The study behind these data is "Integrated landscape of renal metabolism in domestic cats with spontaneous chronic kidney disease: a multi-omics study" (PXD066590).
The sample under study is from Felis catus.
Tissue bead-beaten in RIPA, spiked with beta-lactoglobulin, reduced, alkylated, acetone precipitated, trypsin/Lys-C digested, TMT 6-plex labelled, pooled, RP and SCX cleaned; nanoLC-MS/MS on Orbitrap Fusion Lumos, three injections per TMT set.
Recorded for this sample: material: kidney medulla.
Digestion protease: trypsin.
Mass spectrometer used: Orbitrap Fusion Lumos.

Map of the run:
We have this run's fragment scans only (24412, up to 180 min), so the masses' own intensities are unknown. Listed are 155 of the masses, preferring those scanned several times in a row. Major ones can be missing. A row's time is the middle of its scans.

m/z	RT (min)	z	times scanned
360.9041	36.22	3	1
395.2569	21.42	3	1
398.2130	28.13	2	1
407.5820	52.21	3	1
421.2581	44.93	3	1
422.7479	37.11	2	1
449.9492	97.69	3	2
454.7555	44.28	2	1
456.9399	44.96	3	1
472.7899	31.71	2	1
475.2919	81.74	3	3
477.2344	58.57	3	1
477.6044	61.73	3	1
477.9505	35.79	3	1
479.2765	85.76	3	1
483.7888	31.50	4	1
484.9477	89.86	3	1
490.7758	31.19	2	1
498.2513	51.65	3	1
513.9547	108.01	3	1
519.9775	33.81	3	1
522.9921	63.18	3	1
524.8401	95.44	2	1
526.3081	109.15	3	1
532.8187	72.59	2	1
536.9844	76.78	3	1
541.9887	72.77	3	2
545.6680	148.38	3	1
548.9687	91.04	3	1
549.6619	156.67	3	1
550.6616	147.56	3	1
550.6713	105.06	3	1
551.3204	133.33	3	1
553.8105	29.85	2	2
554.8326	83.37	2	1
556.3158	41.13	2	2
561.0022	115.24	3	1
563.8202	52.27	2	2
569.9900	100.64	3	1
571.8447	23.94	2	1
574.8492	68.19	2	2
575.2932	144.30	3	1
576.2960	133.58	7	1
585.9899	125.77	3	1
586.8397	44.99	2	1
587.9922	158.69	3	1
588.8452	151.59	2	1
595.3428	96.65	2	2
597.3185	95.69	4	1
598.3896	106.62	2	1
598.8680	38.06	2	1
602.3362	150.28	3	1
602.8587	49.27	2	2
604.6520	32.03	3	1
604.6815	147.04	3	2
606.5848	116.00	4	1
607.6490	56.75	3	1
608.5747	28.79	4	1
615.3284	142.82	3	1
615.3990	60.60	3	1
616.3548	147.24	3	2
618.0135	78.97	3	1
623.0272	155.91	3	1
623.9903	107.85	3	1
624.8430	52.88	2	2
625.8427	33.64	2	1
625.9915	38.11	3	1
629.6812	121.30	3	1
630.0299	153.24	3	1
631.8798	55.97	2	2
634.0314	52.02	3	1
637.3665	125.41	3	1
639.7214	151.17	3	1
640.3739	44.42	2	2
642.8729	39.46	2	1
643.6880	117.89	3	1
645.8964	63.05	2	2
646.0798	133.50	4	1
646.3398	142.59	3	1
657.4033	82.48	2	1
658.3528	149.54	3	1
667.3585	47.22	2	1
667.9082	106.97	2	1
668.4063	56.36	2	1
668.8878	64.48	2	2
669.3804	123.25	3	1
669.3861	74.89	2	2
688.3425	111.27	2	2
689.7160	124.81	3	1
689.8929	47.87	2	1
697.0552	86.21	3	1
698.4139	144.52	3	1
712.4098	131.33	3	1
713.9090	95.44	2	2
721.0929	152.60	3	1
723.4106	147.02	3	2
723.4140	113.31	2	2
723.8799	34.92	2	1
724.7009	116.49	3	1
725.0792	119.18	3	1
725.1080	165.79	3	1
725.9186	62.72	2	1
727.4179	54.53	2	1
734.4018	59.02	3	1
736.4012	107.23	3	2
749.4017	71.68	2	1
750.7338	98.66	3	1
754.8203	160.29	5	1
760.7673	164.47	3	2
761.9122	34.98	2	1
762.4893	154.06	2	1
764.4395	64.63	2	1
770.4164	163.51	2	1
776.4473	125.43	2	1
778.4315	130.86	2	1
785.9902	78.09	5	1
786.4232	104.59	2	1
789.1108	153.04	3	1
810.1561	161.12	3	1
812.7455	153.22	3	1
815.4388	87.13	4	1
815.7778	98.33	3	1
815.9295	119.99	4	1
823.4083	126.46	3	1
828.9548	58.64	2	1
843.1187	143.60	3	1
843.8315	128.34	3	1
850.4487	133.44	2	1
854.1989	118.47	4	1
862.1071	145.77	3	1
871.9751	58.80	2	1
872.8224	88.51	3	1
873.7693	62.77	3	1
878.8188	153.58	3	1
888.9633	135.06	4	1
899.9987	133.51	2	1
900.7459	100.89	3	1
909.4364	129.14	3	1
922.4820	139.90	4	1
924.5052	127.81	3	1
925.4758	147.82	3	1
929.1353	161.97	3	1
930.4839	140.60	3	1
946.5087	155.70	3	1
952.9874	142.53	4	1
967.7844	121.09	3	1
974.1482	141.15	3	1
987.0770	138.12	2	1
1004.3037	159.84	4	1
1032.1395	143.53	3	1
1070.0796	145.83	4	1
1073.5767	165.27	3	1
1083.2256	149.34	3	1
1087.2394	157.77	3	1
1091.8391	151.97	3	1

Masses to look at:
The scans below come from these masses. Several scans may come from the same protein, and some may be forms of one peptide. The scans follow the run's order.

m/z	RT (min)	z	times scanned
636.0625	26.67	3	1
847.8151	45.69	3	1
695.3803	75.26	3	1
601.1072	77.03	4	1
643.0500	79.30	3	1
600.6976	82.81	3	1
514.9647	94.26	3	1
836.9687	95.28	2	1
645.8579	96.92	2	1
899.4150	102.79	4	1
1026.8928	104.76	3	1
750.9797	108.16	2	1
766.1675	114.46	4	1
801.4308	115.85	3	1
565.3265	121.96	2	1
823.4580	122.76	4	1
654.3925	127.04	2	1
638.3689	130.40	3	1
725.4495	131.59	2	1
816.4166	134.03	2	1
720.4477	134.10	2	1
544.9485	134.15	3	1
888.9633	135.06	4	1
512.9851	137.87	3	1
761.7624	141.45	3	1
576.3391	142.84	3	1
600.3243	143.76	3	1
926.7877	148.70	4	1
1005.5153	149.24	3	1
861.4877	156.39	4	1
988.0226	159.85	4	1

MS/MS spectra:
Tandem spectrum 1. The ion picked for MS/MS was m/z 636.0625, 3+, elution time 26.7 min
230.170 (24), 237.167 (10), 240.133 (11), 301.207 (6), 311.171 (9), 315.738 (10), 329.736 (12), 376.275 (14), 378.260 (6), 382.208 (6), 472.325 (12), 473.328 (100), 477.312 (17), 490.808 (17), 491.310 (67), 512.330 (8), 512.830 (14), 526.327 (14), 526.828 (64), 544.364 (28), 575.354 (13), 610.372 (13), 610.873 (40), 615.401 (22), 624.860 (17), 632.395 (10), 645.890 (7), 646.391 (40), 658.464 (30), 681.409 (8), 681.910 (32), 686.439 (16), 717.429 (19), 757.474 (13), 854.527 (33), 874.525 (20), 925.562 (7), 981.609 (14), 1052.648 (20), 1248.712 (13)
Peak annotations: 230.170 (tag ion); 237.167 (y2^2); 240.133 (internal APA); 301.207 (b1); 311.171 (internal APAA); 329.736 (b2^2); 376.275 (y1); 378.260 (b3^2); 382.208 (internal PAAAA); 473.328 (y2); 491.310 (b5^2); 526.828 (b6^2); 544.364 (y3); 575.354 (b7^2); 610.873 (b8^2); 615.401 (y4); 624.860 (y11^2); 646.391 (b9^2); 658.464 (b2); 681.409 (internal K[+229.1629]PPE); 681.910 (b10^2); 686.439 (y5); 717.429 (b11^2); 757.474 (y6); 854.527 (y7); 925.562 (y8); 981.609 (b5); 1052.648 (b6); 1248.712 (y11)
Proposed peptides: {"[+229.1629]-AK[+229.1629]PPEAPAAAAPK[+229.1629]": "99%"}

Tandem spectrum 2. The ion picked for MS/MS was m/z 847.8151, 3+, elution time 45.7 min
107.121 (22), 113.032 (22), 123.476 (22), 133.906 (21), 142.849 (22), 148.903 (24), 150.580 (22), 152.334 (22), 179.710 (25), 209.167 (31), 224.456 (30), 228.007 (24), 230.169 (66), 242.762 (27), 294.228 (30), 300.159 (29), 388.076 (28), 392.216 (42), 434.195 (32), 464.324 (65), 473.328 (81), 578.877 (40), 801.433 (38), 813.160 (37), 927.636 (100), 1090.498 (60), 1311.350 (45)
Peak annotations: 230.169 (tag ion); 464.324 (y4^2); 473.328 (y2); 578.877 (y6^2); 801.433 (b5); 927.636 (y4); 1090.498 (b7)
Proposed peptides: {"[+229.1629]-ELNNTC[+57.0215]EPVVTQPK[+229.1629]PK[+229.1629]": "90%"}

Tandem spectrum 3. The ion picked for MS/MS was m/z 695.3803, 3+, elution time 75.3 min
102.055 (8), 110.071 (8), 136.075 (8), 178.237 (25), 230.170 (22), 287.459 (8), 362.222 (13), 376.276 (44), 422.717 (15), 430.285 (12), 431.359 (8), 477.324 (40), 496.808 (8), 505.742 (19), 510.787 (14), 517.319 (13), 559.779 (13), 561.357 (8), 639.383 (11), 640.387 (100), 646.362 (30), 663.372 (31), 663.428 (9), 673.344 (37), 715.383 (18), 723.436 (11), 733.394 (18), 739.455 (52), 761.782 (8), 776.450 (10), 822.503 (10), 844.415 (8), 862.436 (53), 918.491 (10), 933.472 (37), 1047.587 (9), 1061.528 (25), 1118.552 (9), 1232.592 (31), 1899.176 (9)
Peak annotations: 102.055 (Imm-E); 136.075 (Imm-Y); 230.170 (tag ion); 376.276 (y1); 430.285 (b2); 477.324 (y2); 517.319 (b3); 640.387 (y3); 646.362 (b4); 715.383 (b5-H2O); 733.394 (b5); 739.455 (y4); 862.436 (b6); 933.472 (b7); 1061.528 (b8); 1118.552 (b9); 1232.592 (b10)
Proposed peptides: {"[+229.1629]-SISESEAQGNLVYTK[+229.1629]": "99%"}

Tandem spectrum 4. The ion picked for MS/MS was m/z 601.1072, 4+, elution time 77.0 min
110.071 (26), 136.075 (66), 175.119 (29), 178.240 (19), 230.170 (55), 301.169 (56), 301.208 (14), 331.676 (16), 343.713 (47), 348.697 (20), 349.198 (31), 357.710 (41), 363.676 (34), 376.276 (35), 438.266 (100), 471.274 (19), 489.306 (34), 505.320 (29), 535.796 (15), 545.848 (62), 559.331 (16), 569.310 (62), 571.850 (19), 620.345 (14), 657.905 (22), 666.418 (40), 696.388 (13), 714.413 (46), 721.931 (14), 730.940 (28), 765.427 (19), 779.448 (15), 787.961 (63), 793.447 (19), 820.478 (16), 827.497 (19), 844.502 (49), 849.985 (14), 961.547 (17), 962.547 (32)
Peak annotations: 110.071 (Imm-H); 136.075 (Imm-Y); 230.170 (tag ion); 301.169 (b3^2); 301.208 (b1); 357.710 (b4^2); 376.276 (y1); 438.266 (b2); 471.274 (b6^2); 489.306 (y4^2); 505.320 (y2); 535.796 (b7^2); 545.848 (y5^2); 620.345 (y3); 657.905 (y7-NH3^2); 666.418 (y7^2); 714.413 (b4); 721.931 (y8-H2O^2); 730.940 (y8^2); 779.448 (y9-NH3^2); 787.961 (y9^2); 827.497 (b5); 844.502 (y10^2)
Proposed peptides: {"[+229.1629]-AHYILNEQILK[+229.1629]DEK[+229.1629]": "99%"}

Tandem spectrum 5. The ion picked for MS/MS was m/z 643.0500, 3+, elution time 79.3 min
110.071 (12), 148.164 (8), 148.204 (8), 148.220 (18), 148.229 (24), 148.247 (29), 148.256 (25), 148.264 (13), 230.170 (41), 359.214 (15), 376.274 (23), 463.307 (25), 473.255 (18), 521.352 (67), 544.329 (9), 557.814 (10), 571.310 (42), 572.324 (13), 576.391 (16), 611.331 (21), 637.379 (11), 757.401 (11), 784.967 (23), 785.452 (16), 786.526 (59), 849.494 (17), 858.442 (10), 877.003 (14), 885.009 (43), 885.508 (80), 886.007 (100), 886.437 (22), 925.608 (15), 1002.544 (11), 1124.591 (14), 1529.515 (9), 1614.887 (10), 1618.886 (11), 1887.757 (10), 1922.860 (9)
Peak annotations: 230.170 (tag ion); 359.214 (b1); 376.274 (y1); 463.307 (y2); 473.255 (b2); 521.352 (y7^2); 544.329 (a3); 571.310 (b8^2); 572.324 (b3); 576.391 (y3); 637.379 (prec-NH3^3); 757.401 (b5); 784.967 (y12^2); 786.526 (y5); 886.437 (b6); 925.608 (y6-NH3); 1124.591 (b8-NH3)
Proposed peptides: {"[+229.1629]-ENVANEVRPLISK[+229.1629]": "99%"}

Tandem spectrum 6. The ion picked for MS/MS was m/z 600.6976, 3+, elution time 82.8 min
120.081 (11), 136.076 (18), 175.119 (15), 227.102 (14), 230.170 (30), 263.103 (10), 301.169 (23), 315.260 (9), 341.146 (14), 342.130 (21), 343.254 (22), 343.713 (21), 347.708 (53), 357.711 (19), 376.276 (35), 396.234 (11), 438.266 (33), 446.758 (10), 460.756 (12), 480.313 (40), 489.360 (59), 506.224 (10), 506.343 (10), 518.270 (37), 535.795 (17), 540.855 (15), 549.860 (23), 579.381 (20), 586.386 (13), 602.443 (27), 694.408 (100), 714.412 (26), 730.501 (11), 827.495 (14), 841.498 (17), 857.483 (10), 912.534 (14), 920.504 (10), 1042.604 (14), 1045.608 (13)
Relative to scan 4, the neutral mass is about 601.33 Da lighter. Shared peaks include scan 4's b2, b3^2, b4, b4^2, b5, b7^2 and y1.
Peak annotations: 136.076 (Imm-Y); 230.170 (tag ion); 301.169 (b3^2); 357.711 (b4^2); 376.276 (y1); 438.266 (b2); 489.360 (y2); 535.795 (b7^2); 602.443 (y3); 714.412 (b4); 730.501 (y4); 827.495 (b5)
Proposed peptides: {"[+229.1629]-AHYILNEQILK[+229.1629]": "99%"}

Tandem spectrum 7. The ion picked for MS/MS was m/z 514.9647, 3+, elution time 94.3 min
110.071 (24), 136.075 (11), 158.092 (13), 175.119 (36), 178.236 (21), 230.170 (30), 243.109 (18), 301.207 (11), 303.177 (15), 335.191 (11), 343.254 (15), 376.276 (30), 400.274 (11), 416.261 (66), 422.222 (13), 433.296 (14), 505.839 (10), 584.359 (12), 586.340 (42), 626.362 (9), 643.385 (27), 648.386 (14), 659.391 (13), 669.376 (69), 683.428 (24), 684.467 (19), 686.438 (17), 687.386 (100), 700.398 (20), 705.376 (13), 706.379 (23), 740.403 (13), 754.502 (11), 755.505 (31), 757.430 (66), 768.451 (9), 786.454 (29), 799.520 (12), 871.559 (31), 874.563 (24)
Peak annotations: 158.092 (y1-NH3); 175.119 (y1); 230.170 (tag ion); 243.109 (internal NQ); 301.207 (b1); 303.177 (y3); 400.274 (b2); 416.261 (y4); 586.340 (b4); 626.362 (y6-NH3); 643.385 (y6); 659.391 (a5); 669.376 (b5-H2O); 687.386 (b5); 740.403 (y7-NH3); 757.430 (y7); 768.451 (b6-H2O); 786.454 (b6)
Proposed peptides: {"[+229.1629]-AVDATVNQVLAGR": "99%"}

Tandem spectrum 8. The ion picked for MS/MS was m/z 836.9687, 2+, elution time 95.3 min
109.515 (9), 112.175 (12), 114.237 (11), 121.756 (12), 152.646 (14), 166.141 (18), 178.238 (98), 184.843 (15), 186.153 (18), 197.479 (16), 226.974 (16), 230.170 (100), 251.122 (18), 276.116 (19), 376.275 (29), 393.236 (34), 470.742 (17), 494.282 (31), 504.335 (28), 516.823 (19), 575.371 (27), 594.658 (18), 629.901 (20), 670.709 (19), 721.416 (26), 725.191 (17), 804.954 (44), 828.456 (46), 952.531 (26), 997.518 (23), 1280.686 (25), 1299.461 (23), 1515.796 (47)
Peak annotations: 230.170 (tag ion); 376.275 (y1); 393.236 (b1); 494.282 (b2); 504.335 (y2); 575.371 (y3); 721.416 (b4); 828.456 (prec-NH3^2); 952.531 (y6); 997.518 (b6)
Proposed peptides: {"[+229.1629]-YTLNFETAQK[+229.1629]": "99%"}

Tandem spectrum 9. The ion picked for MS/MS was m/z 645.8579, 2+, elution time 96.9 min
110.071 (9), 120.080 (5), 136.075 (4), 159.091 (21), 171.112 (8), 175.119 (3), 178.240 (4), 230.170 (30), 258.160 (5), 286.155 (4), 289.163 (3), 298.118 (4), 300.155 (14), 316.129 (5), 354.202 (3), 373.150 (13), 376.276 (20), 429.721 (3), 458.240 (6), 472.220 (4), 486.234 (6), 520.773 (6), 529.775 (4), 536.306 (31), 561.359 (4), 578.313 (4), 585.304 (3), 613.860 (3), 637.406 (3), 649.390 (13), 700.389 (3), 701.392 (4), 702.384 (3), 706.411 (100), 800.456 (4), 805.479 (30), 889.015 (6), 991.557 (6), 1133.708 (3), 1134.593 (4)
Peak annotations: 159.091 (Imm-W); 171.112 (b2); 230.170 (tag ion); 258.160 (internal WV-CO); 286.155 (internal WV); 298.118 (internal EW-H2O); 300.155 (b3); 316.129 (internal EW); 373.150 (internal GEW); 376.276 (y1); 458.240 (a4); 472.220 (internal GEWV); 486.234 (b4); 536.306 (y2); 585.304 (b5); 649.390 (y3); 706.411 (y4); 805.479 (y5); 991.557 (y6)
Proposed peptides: {"LGEWVGLC[+57.0215]K[+229.1629]": "99%"}

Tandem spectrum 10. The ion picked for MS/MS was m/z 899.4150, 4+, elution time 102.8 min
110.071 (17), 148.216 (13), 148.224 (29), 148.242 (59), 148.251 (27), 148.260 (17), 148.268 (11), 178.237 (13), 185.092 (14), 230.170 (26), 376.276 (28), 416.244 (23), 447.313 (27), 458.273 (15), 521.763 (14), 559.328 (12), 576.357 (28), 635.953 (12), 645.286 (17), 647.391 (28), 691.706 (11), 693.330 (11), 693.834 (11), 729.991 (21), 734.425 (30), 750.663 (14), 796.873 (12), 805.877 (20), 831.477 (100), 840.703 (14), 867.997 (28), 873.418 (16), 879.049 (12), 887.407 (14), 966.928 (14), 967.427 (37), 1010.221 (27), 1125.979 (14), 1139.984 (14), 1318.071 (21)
Peak annotations: 110.071 (Imm-H); 230.170 (tag ion); 376.276 (y1); 416.244 (y6^2); 447.313 (y2); 521.763 (b7^2); 559.328 (b3); 576.357 (y3); 647.391 (y4); 693.330 (b10^2); 693.834 (b10^2 isotope); 734.425 (y5); 831.477 (y6); 966.928 (b14^2)
Proposed peptides: {"[+229.1629]-SLEC[+57.0215]VSHEVDSHYC[+57.0215]PSC[+57.0215]LENMPSAEAK[+229.1629]": "90%"}

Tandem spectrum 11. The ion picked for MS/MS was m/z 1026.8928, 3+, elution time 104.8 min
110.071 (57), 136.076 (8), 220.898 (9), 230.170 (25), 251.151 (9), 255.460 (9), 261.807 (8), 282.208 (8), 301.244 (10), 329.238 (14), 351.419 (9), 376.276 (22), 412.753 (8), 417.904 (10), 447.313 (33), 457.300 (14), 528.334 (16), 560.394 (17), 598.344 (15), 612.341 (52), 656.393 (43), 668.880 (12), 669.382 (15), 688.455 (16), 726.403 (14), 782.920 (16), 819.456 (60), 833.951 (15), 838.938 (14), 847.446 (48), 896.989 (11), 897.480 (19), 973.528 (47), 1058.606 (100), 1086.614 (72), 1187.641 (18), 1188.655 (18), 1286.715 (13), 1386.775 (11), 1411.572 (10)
Peak annotations: 110.071 (Imm-H); 136.076 (Imm-Y); 230.170 (tag ion); 251.151 (internal IH); 301.244 (a1); 329.238 (b1); 376.276 (y1); 447.313 (y2); 457.300 (b2); 528.334 (b3); 560.394 (y3); 612.341 (b9^2); 656.393 (b4); 668.880 (b10^2); 669.382 (b10^2 isotope); 688.455 (y4); 782.920 (b12^2); 819.456 (b5); 838.938 (b13-NH3^2); 847.446 (b13^2); 896.989 (b14^2); 973.528 (b7); 1058.606 (y8); 1086.614 (b8); 1187.641 (y9); 1286.715 (y10)
Proposed peptides: {"[+229.1629]-VQAQYPGIHINNEVVEPSGEQIAK[+229.1629]": "99%"}

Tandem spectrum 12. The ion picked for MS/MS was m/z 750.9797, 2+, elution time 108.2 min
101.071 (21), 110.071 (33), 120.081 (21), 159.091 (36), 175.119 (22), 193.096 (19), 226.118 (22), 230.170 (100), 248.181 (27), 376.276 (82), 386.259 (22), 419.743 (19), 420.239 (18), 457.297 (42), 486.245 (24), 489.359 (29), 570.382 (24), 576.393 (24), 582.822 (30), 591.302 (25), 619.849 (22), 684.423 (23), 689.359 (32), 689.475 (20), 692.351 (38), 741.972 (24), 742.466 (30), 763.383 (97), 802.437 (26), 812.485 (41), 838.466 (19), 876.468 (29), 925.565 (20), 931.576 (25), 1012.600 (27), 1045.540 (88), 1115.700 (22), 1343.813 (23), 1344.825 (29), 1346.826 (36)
Peak annotations: 101.071 (Imm-Q); 230.170 (tag ion); 376.276 (y1); 386.259 (b2); 457.297 (b3); 489.359 (y2); 570.382 (b4); 576.393 (y3); 684.423 (b5); 689.475 (y4); 741.972 (prec-H2O^2); 742.466 (prec-NH3^2); 812.485 (b6); 925.565 (b7); 931.576 (y6); 1012.600 (b8); 1115.700 (y8)
Proposed peptides: {"[+229.1629]-GVALNQLSLK[+229.1629]": "99%"}

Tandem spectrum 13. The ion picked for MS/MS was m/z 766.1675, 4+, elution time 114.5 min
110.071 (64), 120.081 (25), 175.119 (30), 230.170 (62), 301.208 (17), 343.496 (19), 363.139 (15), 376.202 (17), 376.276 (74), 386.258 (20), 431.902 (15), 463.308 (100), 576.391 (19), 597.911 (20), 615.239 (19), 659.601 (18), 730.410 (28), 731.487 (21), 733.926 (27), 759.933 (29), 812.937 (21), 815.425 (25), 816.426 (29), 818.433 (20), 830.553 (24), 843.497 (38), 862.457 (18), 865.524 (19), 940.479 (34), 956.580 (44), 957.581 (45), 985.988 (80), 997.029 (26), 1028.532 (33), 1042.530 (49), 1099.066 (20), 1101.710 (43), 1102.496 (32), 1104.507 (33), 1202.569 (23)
Peak annotations: 110.071 (Imm-H); 230.170 (tag ion); 376.276 (y1); 463.308 (y2); 576.391 (y3); 818.433 (b13-NH3^2); 862.457 (b14^2); 865.524 (y6); 985.988 (b16^2); 1042.530 (b17^2); 1099.066 (b18^2)
Proposed peptides: {"VK[+229.1629]EEGTELELTGHASC[+57.0215]IITSTLSK[+229.1629]": "90%"}

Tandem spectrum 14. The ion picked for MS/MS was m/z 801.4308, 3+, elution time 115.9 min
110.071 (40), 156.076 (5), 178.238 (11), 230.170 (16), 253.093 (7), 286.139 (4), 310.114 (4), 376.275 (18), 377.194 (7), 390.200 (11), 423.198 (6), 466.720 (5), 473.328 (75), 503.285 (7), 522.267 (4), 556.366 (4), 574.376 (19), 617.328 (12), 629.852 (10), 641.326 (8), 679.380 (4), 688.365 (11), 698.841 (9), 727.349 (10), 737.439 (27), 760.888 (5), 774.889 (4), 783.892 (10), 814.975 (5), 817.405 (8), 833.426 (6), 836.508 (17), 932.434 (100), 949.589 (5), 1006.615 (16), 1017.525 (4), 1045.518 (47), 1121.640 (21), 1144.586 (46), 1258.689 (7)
Peak annotations: 110.071 (Imm-H); 230.170 (tag ion); 253.093 (internal HN[+0.9840]); 286.139 (internal N[+0.9840]GI); 310.114 (internal HN[+0.9840]G); 376.275 (y1); 390.200 (b1); 423.198 (internal HN[+0.9840]GI); 473.328 (y2); 503.285 (b2); 556.366 (y3-H2O); 574.376 (y3); 617.328 (b3); 629.852 (y9^2); 641.326 (b9^2); 688.365 (b4); 698.841 (b10^2); 727.349 (b11^2); 737.439 (y4); 774.889 (b12-H2O^2); 783.892 (b12^2); 817.405 (b5); 833.426 (b13^2); 836.508 (y5); 932.434 (b6); 949.589 (y6); 1006.615 (y7); 1017.525 (a7); 1045.518 (b7); 1121.640 (y8); 1144.586 (b8); 1258.689 (y9)
Proposed peptides: {"[+229.1629]-C[+57.0215]INAEDIVHN[+0.9840]GIVYTPK[+229.1629]": "99%"}

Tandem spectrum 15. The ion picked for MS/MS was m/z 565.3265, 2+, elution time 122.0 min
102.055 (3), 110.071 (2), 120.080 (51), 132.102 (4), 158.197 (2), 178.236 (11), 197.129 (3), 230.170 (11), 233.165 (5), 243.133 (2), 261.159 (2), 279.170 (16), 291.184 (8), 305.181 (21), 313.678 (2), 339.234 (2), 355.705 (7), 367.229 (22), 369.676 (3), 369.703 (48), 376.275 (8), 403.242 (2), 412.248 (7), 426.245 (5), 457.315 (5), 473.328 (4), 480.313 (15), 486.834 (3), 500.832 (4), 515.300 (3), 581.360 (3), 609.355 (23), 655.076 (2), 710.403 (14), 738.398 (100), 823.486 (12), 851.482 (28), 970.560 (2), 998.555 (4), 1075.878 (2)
Peak annotations: 102.055 (Imm-E); 110.071 (Imm-H); 120.080 (Imm-F); 132.102 (y1); 230.170 (tag ion); 243.133 (internal LE); 261.159 (y2-H2O); 279.170 (y2); 339.234 (a1); 367.229 (b1); 369.703 (b4^2); 426.245 (b5^2); 480.313 (b2); 581.360 (a3); 609.355 (b3); 710.403 (a4); 738.398 (b4); 823.486 (a5); 851.482 (b5); 970.560 (a6); 998.555 (b6)
Proposed peptides: {"[+229.1629]-HLEEIFL": "99%"}

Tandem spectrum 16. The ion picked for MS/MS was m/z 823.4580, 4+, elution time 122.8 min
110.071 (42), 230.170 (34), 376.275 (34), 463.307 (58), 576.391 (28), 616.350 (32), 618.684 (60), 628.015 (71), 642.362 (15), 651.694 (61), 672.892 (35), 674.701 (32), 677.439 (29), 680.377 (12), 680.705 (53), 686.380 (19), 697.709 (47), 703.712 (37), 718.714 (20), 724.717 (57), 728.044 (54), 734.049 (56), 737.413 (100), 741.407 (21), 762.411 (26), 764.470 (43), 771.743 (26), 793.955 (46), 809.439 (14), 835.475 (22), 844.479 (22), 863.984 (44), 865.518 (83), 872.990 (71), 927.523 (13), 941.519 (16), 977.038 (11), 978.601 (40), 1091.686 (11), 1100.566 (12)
Compared with scan 13, the neutral mass is about 229.16 Da heavier. The peaks in common include scan 13's y1, y2, y3 and y6. Moved by the same mass, divided by the ion's charge: that scan's b14^2 to 977.038, b16^2 to 1100.566.
Peak annotations: 110.071 (Imm-H); 230.170 (tag ion); 376.275 (y1); 463.307 (y2); 576.391 (y3); 616.350 (b7^2); 628.015 (b13^3); 651.694 (b14^3); 672.892 (b8^2); 677.439 (y4); 680.705 (b15^3); 734.049 (b16^3); 737.413 (b9^2); 764.470 (y5); 771.743 (b17^3); 793.955 (b10^2); 809.439 (b18^3); 835.475 (b11-H2O^2); 844.479 (b11^2); 863.984 (b12-H2O^2); 865.518 (y6); 872.990 (b12^2); 941.519 (b13^2); 977.038 (b14^2); 978.601 (y7); 1091.686 (y8); 1100.566 (b16^2)
Proposed peptides: {"[+229.1629]-VK[+229.1629]EEGTELELTGHASC[+57.0215]IITSTLSK[+229.1629]": "99%"}

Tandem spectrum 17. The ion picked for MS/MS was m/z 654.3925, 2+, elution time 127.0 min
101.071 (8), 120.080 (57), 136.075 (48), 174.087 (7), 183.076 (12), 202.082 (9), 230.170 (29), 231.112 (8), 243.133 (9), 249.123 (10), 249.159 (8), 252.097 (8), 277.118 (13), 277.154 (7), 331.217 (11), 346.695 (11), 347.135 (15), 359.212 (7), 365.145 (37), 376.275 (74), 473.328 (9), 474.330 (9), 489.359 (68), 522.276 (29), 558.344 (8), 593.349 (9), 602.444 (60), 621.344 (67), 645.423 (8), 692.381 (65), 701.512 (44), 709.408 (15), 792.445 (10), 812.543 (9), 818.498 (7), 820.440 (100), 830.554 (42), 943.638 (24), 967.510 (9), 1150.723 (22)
Peak annotations: 136.075 (Imm-Y); 174.087 (a2); 202.082 (b2); 230.170 (tag ion); 243.133 (internal LE); 249.159 (internal YL-CO); 277.154 (internal YL); 347.135 (b3-H2O); 365.145 (b3); 376.275 (y1); 489.359 (y2); 602.444 (y3); 701.512 (y4); 812.543 (y5-H2O); 830.554 (y5); 943.638 (y6)
Proposed peptides: {"NSYLEVLLK[+229.1629]": "99%"}

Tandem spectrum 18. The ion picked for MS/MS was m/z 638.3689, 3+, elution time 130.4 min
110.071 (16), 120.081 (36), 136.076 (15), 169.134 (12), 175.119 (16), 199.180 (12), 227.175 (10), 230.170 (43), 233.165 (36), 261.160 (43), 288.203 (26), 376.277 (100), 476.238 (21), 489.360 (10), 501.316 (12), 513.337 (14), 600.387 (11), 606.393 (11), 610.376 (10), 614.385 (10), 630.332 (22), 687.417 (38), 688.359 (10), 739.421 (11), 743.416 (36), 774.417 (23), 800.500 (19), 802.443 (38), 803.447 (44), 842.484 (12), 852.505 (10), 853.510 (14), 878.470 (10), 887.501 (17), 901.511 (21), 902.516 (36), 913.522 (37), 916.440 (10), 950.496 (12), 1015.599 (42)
Peak annotations: 110.071 (Imm-H); 230.170 (tag ion); 376.277 (y1); 513.337 (y2); 614.385 (y3); 630.332 (b4); 743.416 (b5); 774.417 (y4); 842.484 (b6); 887.501 (y5); 913.522 (b7)
Proposed peptides: {"[+229.1629]-EGVDLVAILC[+57.0215]THK[+229.1629]": "99%"}

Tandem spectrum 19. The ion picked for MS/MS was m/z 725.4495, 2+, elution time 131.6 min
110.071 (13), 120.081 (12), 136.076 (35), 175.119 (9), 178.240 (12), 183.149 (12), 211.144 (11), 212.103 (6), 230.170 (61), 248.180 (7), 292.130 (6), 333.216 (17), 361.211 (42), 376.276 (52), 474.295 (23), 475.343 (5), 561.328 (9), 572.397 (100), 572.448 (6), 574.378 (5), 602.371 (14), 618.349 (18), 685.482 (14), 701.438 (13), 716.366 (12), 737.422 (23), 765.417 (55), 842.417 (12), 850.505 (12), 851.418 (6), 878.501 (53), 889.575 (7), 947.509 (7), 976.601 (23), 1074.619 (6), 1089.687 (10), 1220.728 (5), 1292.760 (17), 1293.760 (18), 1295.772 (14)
Peak annotations: 120.081 (Imm-F); 183.149 (internal IP-CO); 211.144 (internal IP); 230.170 (tag ion); 292.130 (internal SGF); 333.216 (a1); 361.211 (b1); 376.276 (y1); 474.295 (b2); 475.343 (y2); 561.328 (b3); 572.397 (y3); 618.349 (b4); 685.482 (y4); 737.422 (a5); 765.417 (b5); 850.505 (a6); 878.501 (b6); 889.575 (y6); 976.601 (y7); 1074.619 (b8); 1089.687 (y8)
Proposed peptides: {"[+229.1629]-MISGFIPVK[+229.1629]": "99%"}

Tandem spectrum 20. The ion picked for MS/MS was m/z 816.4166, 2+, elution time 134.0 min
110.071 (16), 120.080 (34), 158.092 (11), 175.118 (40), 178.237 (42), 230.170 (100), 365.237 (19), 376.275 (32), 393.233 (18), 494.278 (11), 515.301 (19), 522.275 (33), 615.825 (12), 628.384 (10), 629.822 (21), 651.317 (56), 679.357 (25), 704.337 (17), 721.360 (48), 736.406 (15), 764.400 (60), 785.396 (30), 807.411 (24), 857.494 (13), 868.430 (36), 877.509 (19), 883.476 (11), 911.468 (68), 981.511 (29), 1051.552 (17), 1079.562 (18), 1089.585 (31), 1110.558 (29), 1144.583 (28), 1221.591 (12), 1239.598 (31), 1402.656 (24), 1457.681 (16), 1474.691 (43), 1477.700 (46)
Peak annotations: 120.080 (Imm-F); 158.092 (y1-NH3); 175.118 (y1); 230.170 (tag ion); 365.237 (a1); 393.233 (b1); 494.278 (a2); 522.275 (b2); 651.317 (b3); 704.337 (y7-NH3); 721.360 (y7); 736.406 (a4); 764.400 (b4); 807.411 (prec-H2O^2); 868.430 (y8); 883.476 (a5); 911.468 (b5); 981.511 (y9); 1079.562 (b7); 1110.558 (y10); 1221.591 (y11-H2O); 1239.598 (y11)
Proposed peptides: {"[+229.1629]-YEELFPAFSGSR": "99%"}

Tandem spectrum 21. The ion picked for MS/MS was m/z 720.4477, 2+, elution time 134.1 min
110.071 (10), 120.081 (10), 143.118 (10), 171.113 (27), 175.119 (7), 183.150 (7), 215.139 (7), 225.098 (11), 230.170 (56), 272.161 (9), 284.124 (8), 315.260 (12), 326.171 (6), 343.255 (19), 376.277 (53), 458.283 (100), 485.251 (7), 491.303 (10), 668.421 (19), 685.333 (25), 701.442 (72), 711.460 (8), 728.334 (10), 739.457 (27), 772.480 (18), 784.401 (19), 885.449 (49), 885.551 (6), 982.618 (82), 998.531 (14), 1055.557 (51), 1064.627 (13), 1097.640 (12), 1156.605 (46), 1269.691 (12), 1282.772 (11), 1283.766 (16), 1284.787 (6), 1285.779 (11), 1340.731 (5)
Peak annotations: 230.170 (tag ion); 315.260 (a1); 326.171 (internal DPL); 343.255 (b1); 376.277 (y1); 458.283 (b2); 491.303 (y2); 668.421 (b4); 701.442 (y4); 711.460 (a5); 739.457 (b5); 772.480 (y5); 982.618 (y7); 1064.627 (b8); 1097.640 (y8)
Proposed peptides: {"[+229.1629]-IDPLAPLDK[+229.1629]": "99%"}

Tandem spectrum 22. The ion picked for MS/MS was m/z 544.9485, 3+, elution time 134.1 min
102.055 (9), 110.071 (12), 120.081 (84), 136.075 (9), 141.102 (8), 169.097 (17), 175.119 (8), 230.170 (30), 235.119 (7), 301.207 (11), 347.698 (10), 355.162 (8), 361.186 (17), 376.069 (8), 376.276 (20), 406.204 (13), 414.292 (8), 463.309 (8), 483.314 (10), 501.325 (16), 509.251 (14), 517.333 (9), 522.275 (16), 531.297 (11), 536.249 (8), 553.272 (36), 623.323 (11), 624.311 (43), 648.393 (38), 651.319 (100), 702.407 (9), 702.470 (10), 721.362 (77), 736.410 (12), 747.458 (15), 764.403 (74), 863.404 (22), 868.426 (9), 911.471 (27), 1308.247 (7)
Peak annotations: 102.055 (Imm-E); 120.081 (Imm-F); 136.075 (Imm-Y); 141.102 (internal PA-CO); 169.097 (internal PA); 175.119 (y1); 230.170 (tag ion); 361.186 (y7^2); 406.204 (y4); 522.275 (b2); 536.249 (y5-NH3); 553.272 (y5); 623.323 (a3); 624.311 (y6); 651.319 (b3); 721.362 (y7); 736.410 (a4); 764.403 (b4); 868.426 (y8); 911.471 (b5)
Proposed peptides: {"[+229.1629]-YEELFPAFSGSR with an M+1 precursor": "99%"}

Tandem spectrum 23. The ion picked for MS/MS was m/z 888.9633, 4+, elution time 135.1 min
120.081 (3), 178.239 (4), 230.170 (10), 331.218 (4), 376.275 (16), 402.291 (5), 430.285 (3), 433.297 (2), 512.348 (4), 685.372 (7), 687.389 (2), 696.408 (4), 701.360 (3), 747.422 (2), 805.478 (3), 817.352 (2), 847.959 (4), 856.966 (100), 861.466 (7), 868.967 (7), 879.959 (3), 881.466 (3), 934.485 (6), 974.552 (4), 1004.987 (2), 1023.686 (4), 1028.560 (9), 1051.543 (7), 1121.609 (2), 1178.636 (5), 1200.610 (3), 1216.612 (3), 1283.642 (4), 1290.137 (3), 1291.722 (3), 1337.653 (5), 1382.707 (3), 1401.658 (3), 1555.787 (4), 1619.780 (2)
Peak annotations: 120.081 (Imm-F); 230.170 (tag ion); 376.275 (y1); 433.297 (y2); 696.408 (y8^2); 701.360 (y14^3); 747.422 (b4); 805.478 (y5); 861.466 (b5); 868.967 (y11^2); 934.485 (y12^2); 974.552 (b6); 1051.543 (y14^2); 1121.609 (b7); 1178.636 (b8); 1216.612 (y17^2); 1290.137 (y18^2); 1291.722 (b9)
Proposed peptides: {"[+229.1629]-FIQENIFGIC[+57.0215]PHMTEDNK[+229.1629]DLMQGK[+229.1629]": "99%"}

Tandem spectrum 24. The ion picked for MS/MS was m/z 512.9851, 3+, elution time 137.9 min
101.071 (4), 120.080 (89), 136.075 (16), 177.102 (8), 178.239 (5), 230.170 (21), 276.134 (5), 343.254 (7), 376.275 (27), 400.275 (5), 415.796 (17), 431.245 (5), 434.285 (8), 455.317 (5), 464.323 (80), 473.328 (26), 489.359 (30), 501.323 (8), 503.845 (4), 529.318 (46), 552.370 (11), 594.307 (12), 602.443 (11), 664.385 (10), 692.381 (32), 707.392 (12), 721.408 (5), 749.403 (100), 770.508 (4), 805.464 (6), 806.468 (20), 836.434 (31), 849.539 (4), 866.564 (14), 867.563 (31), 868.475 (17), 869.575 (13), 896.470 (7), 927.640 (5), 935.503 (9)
Against scan 17, this peptide measures about 229.16 Da heavier. Shared peaks include scan 17's y1, y2 and y3. Moved by the same mass: scan 17's b2 to 431.245, b3 to 594.307.
Peak annotations: 136.075 (Imm-Y); 230.170 (tag ion); 376.275 (y1); 431.245 (b2); 489.359 (y2); 594.307 (b3); 602.443 (y3); 707.392 (b4); 836.434 (b5); 935.503 (b6)
Proposed peptides: {"[+229.1629]-NSYLEVLLK[+229.1629]": "99%"}

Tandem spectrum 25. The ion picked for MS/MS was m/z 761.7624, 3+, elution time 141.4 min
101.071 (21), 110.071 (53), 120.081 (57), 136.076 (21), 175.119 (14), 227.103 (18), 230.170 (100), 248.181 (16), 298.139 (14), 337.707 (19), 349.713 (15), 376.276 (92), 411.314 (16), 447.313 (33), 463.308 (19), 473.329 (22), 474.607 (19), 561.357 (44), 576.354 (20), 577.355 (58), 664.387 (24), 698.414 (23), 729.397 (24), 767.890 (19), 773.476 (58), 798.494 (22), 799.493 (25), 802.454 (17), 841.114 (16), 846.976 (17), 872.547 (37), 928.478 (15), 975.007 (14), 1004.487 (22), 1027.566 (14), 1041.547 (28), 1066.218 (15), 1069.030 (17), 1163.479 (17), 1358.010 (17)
Peak annotations: 101.071 (Imm-Q); 110.071 (Imm-H); 120.081 (Imm-F); 230.170 (tag ion); 349.713 (y4^2); 376.276 (y1); 447.313 (y2); 561.357 (y3); 577.355 (b3); 698.414 (y4); 773.476 (b5); 872.547 (b6); 928.478 (y6); 1041.547 (y7)
Proposed peptides: {"[+229.1629]-SLFPVVLEQLDDHNAK[+229.1629]": "99%"}

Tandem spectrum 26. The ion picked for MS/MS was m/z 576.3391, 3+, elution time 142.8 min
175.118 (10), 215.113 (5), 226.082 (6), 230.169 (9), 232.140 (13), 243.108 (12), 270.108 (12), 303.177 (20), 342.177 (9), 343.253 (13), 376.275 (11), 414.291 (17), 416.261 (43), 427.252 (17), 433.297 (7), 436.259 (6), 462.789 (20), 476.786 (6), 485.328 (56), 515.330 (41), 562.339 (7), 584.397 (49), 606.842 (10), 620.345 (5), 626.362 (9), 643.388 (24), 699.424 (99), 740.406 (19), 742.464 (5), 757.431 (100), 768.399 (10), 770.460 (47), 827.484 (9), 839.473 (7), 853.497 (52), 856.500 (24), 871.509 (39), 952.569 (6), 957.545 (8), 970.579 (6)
Against scan 7, this peptide measures about 184.12 Da heavier. Recurring here: scan 7's y1, y3, y4, y6 and y7. Shifted by that mass: that scan's b1 to 485.328 (b3 here), b2 to 584.397 (b4 here), b4 to 770.460 (b6 here), b5 to 871.509 (b7 here), b6 to 970.579 (b8 here).
Peak annotations: 175.118 (y1); 215.113 (y2-NH3); 230.169 (tag ion); 232.140 (y2); 243.108 (internal NQ); 303.177 (y3); 342.177 (internal VNQ); 343.253 (b1); 414.291 (b2); 416.261 (y4); 485.328 (b3); 515.330 (y5); 584.397 (b4); 626.362 (y6-NH3); 643.388 (y6); 699.424 (b5); 740.406 (y7-NH3); 742.464 (a6); 757.431 (y7); 770.460 (b6); 839.473 (y8-NH3); 853.497 (b7-H2O); 856.500 (y8); 871.509 (b7); 952.569 (b8-H2O); 957.545 (y9); 970.579 (b8)
Proposed peptides: {"[+229.1629]-LAAVDATVNQVLAGR": "99%"}

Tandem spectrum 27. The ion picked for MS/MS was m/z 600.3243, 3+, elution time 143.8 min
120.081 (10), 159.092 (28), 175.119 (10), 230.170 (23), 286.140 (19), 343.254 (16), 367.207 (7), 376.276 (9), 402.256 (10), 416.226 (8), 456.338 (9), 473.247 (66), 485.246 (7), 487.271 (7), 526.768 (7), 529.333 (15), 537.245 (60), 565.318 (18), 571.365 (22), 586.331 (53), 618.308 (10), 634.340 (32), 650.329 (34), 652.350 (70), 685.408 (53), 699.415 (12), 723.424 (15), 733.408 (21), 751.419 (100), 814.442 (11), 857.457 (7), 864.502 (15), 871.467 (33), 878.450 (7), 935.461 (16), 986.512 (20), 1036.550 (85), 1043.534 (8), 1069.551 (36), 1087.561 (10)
Peak annotations: 175.119 (y1); 230.170 (tag ion); 286.140 (internal LGD); 402.256 (b2); 416.226 (y4-CH4SO); 473.247 (y5-CH4SO); 537.245 (y5); 565.318 (b3); 586.331 (y6-CH4SO); 634.340 (b4-H2O); 650.329 (y6); 652.350 (b4); 699.415 (y7-CH4SO); 723.424 (a5); 733.408 (b5-H2O); 751.419 (b5); 814.442 (y8-CH4SO); 864.502 (b6); 871.467 (y9-CH4SO); 935.461 (y9); 1036.550 (b8)
Proposed peptides: {"[+229.1629]-ATYSVLGDILGSAM[+15.9949]R": "99%"}

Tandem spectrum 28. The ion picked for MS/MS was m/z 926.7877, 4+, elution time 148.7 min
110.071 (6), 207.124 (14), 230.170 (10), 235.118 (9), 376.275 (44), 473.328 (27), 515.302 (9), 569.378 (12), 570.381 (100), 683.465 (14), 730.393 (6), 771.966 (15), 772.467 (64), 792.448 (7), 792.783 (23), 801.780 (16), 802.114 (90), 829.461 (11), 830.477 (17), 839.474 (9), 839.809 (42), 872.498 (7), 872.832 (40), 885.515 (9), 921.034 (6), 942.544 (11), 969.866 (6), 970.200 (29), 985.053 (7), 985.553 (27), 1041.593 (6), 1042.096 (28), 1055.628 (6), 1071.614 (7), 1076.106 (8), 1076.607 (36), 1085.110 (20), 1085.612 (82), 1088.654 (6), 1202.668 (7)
Peak annotations: 110.071 (Imm-H); 207.124 (internal PH-CO); 230.170 (tag ion); 235.118 (internal PH); 376.275 (y1); 473.328 (y2); 515.302 (b3); 570.381 (y3); 683.465 (y4); 730.393 (b5); 772.467 (b10^2); 802.114 (b18^3); 829.461 (b6); 839.809 (b19^3); 872.832 (b20^3); 885.515 (b12^2); 921.034 (b13^2); 942.544 (b7); 970.200 (b22^3); 985.553 (b14^2); 1042.096 (b15^2); 1055.628 (b8); 1076.607 (b16-H2O^2); 1085.612 (b16^2); 1088.654 (y7); 1202.668 (b18^2)
Proposed peptides: {"[+229.1629]-AVDQSVLLMK[+229.1629]PEAELSPHLVYELLPPK[+229.1629]": "99%"}

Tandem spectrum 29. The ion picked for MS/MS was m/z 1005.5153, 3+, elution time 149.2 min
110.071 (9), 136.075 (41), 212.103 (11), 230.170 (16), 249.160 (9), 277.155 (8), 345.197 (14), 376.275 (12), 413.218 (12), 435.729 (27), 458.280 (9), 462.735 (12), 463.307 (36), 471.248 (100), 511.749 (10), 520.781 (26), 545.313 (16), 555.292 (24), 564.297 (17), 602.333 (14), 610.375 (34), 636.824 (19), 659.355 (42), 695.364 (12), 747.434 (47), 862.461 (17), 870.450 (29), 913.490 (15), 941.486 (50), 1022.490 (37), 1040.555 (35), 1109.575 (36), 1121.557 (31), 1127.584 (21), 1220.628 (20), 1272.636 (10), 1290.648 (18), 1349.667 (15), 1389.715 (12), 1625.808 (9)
Peak annotations: 110.071 (Imm-H); 136.075 (Imm-Y); 212.103 (internal PN); 230.170 (tag ion); 249.160 (internal YL-CO); 277.155 (internal YL); 345.197 (b1); 376.275 (y1); 458.280 (b2); 463.307 (y2); 511.749 (y6^2); 545.313 (b3); 602.333 (b4); 610.375 (y3); 659.355 (b5); 747.434 (y4); 862.461 (y5); 870.450 (b7); 913.490 (a8); 941.486 (b8); 1022.490 (y6); 1040.555 (b9); 1109.575 (b10-H2O); 1121.557 (y7); 1127.584 (b10); 1220.628 (y8); 1272.636 (b11-H2O); 1290.648 (b11); 1349.667 (y9); 1389.715 (b12); 1625.808 (y11)
Proposed peptides: {"[+229.1629]-DLSGGPNAVSYVYLEVVC[+57.0215]DHFSK[+229.1629]": "99%"}

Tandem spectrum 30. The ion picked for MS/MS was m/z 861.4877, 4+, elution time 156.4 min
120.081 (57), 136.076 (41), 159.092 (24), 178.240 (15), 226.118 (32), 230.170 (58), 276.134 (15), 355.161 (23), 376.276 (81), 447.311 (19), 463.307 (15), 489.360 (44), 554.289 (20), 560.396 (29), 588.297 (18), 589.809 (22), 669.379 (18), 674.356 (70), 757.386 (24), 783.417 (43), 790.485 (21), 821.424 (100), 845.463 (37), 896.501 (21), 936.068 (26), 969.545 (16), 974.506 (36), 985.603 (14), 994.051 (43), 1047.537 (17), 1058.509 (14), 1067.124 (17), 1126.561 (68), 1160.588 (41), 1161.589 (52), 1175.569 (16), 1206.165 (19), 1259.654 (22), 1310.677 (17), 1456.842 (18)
Peak annotations: 136.076 (Imm-Y); 230.170 (tag ion); 376.276 (y1); 489.360 (y2); 560.396 (y3); 669.379 (b3); 783.417 (b4); 790.485 (y5); 896.501 (b5); 936.068 (y13^2); 985.603 (y14^2); 994.051 (b13^2); 1067.124 (y15^2); 1126.561 (b7); 1206.165 (b17^2); 1310.677 (b9); 1456.842 (y11)
Proposed peptides: {"[+229.1629]-LYYNLDDIAYVGK[+229.1629]PLVDIETEALK[+229.1629]": "99%"}

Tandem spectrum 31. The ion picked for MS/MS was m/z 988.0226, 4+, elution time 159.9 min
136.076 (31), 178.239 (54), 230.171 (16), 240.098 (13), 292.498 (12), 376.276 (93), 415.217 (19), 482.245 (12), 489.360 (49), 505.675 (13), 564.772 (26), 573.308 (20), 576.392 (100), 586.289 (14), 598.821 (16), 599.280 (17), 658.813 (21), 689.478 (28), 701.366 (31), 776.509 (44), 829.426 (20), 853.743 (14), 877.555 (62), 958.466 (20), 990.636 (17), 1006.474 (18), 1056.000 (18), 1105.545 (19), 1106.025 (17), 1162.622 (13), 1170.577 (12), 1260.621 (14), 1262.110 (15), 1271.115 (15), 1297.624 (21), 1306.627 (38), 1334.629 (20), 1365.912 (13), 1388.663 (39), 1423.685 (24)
Peak annotations: 136.076 (Imm-Y); 230.171 (tag ion); 376.276 (y1); 489.360 (y2); 573.308 (b3); 576.392 (y3); 689.478 (y4); 701.366 (b4); 776.509 (y5); 829.426 (b5); 877.555 (y6); 958.466 (b6); 990.636 (y7); 1006.474 (b17^2); 1056.000 (b18^2); 1105.545 (b19^2); 1262.110 (b22-H2O^2); 1271.115 (b22^2); 1297.624 (b23-H2O^2); 1306.627 (b23^2); 1334.629 (b10); 1423.685 (b25^2)
Proposed peptides: {"[+229.1629]-DDLQQESTSTPSPSTAHVVETTAYALLTSLSLK[+229.1629]": "99%"}

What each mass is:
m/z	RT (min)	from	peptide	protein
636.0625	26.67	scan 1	[+229.1629]-AK[+229.1629]PPEAPAAAAPK[+229.1629]	DLST
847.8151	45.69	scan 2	[+229.1629]-ELNNTC[+57.0215]EPVVTQPK[+229.1629]PK[+229.1629]	HSPA4L
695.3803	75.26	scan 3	[+229.1629]-SISESEAQGNLVYTK[+229.1629]	PZP
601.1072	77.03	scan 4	[+229.1629]-AHYILNEQILK[+229.1629]DEK[+229.1629]	PZP
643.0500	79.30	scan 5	[+229.1629]-ENVANEVRPLISK[+229.1629]	VCAN
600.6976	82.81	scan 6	[+229.1629]-AHYILNEQILK[+229.1629]	PZP
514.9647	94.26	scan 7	[+229.1629]-AVDATVNQVLAGR	PDIA6
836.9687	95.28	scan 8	[+229.1629]-YTLNFETAQK[+229.1629]	VCAN
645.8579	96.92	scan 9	LGEWVGLC[+57.0215]K[+229.1629]	RPS12
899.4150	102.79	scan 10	[+229.1629]-SLEC[+57.0215]VSHEVDSHYC[+57.0215]PSC[+57.0215]LENMPSAEAK[+229.1629]	DCTN4
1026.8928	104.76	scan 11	[+229.1629]-VQAQYPGIHINNEVVEPSGEQIAK[+229.1629]	HNMT
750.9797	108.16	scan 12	[+229.1629]-GVALNQLSLK[+229.1629]	ASL
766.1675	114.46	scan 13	VK[+229.1629]EEGTELELTGHASC[+57.0215]IITSTLSK[+229.1629]	PZP
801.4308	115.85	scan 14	[+229.1629]-C[+57.0215]INAEDIVHN[+0.9840]GIVYTPK[+229.1629]	PZP
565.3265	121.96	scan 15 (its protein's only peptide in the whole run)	[+229.1629]-HLEEIFL	Solute carrier family 7 member 13 (A0ABI7XTZ2) (rests on one peptide)
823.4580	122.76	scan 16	[+229.1629]-VK[+229.1629]EEGTELELTGHASC[+57.0215]IITSTLSK[+229.1629]	PZP
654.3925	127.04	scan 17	NSYLEVLLK[+229.1629]	PDIA6
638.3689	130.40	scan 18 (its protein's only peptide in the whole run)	[+229.1629]-EGVDLVAILC[+57.0215]THK[+229.1629]	PNKD (rests on one peptide)
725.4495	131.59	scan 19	[+229.1629]-MISGFIPVK[+229.1629]	PZP
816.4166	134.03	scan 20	[+229.1629]-YEELFPAFSGSR	NAPA
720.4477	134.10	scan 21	[+229.1629]-IDPLAPLDK[+229.1629]	ADH5
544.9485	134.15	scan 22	[+229.1629]-YEELFPAFSGSR with an M+1 precursor	NAPA
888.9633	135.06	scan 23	[+229.1629]-FIQENIFGIC[+57.0215]PHMTEDNK[+229.1629]DLMQGK[+229.1629]	PDIA3
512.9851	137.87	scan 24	[+229.1629]-NSYLEVLLK[+229.1629]	PDIA6
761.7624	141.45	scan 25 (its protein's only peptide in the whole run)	[+229.1629]-SLFPVVLEQLDDHNAK[+229.1629]	LAMA4 (rests on one peptide)
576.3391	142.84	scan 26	[+229.1629]-LAAVDATVNQVLAGR	PDIA6
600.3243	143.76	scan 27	[+229.1629]-ATYSVLGDILGSAM[+15.9949]R	PZP
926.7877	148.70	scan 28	[+229.1629]-AVDQSVLLMK[+229.1629]PEAELSPHLVYELLPPK[+229.1629]	PZP
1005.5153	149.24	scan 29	[+229.1629]-DLSGGPNAVSYVYLEVVC[+57.0215]DHFSK[+229.1629]	Anaphylatoxin-like domain-containing protein (A0ABI7X0R5)
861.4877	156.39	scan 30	[+229.1629]-LYYNLDDIAYVGK[+229.1629]PLVDIETEALK[+229.1629]	DBT
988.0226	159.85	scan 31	[+229.1629]-DDLQQESTSTPSPSTAHVVETTAYALLTSLSLK[+229.1629]	Complement C5 (A0ABI7X0N2)

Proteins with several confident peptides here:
- Scans 3, 4, 6, 13, 14, 16, 19, 27 and 28: 8 peptides of Pregnancy zone protein-like (PZP, A0ABI7YCX2). These scans cover residues 324-347, 476-489, 597-623, 641-657, 953-967, 1141-1155 and 1394-1402 of its 1485 residues.
- Scans 5 and 8: 2 peptides of Versican core protein (VCAN, A0ABI7Z9G7). These scans cover residues 162-171 and 2345-2357 of its 3425 residues.
- Scans 7, 17, 24 and 26: 3 peptides of Protein disulfide-isomerase A6 (PDIA6, A0ABI7X3W3). These scans cover residues 217-231 and 314-322 of its 440 residues.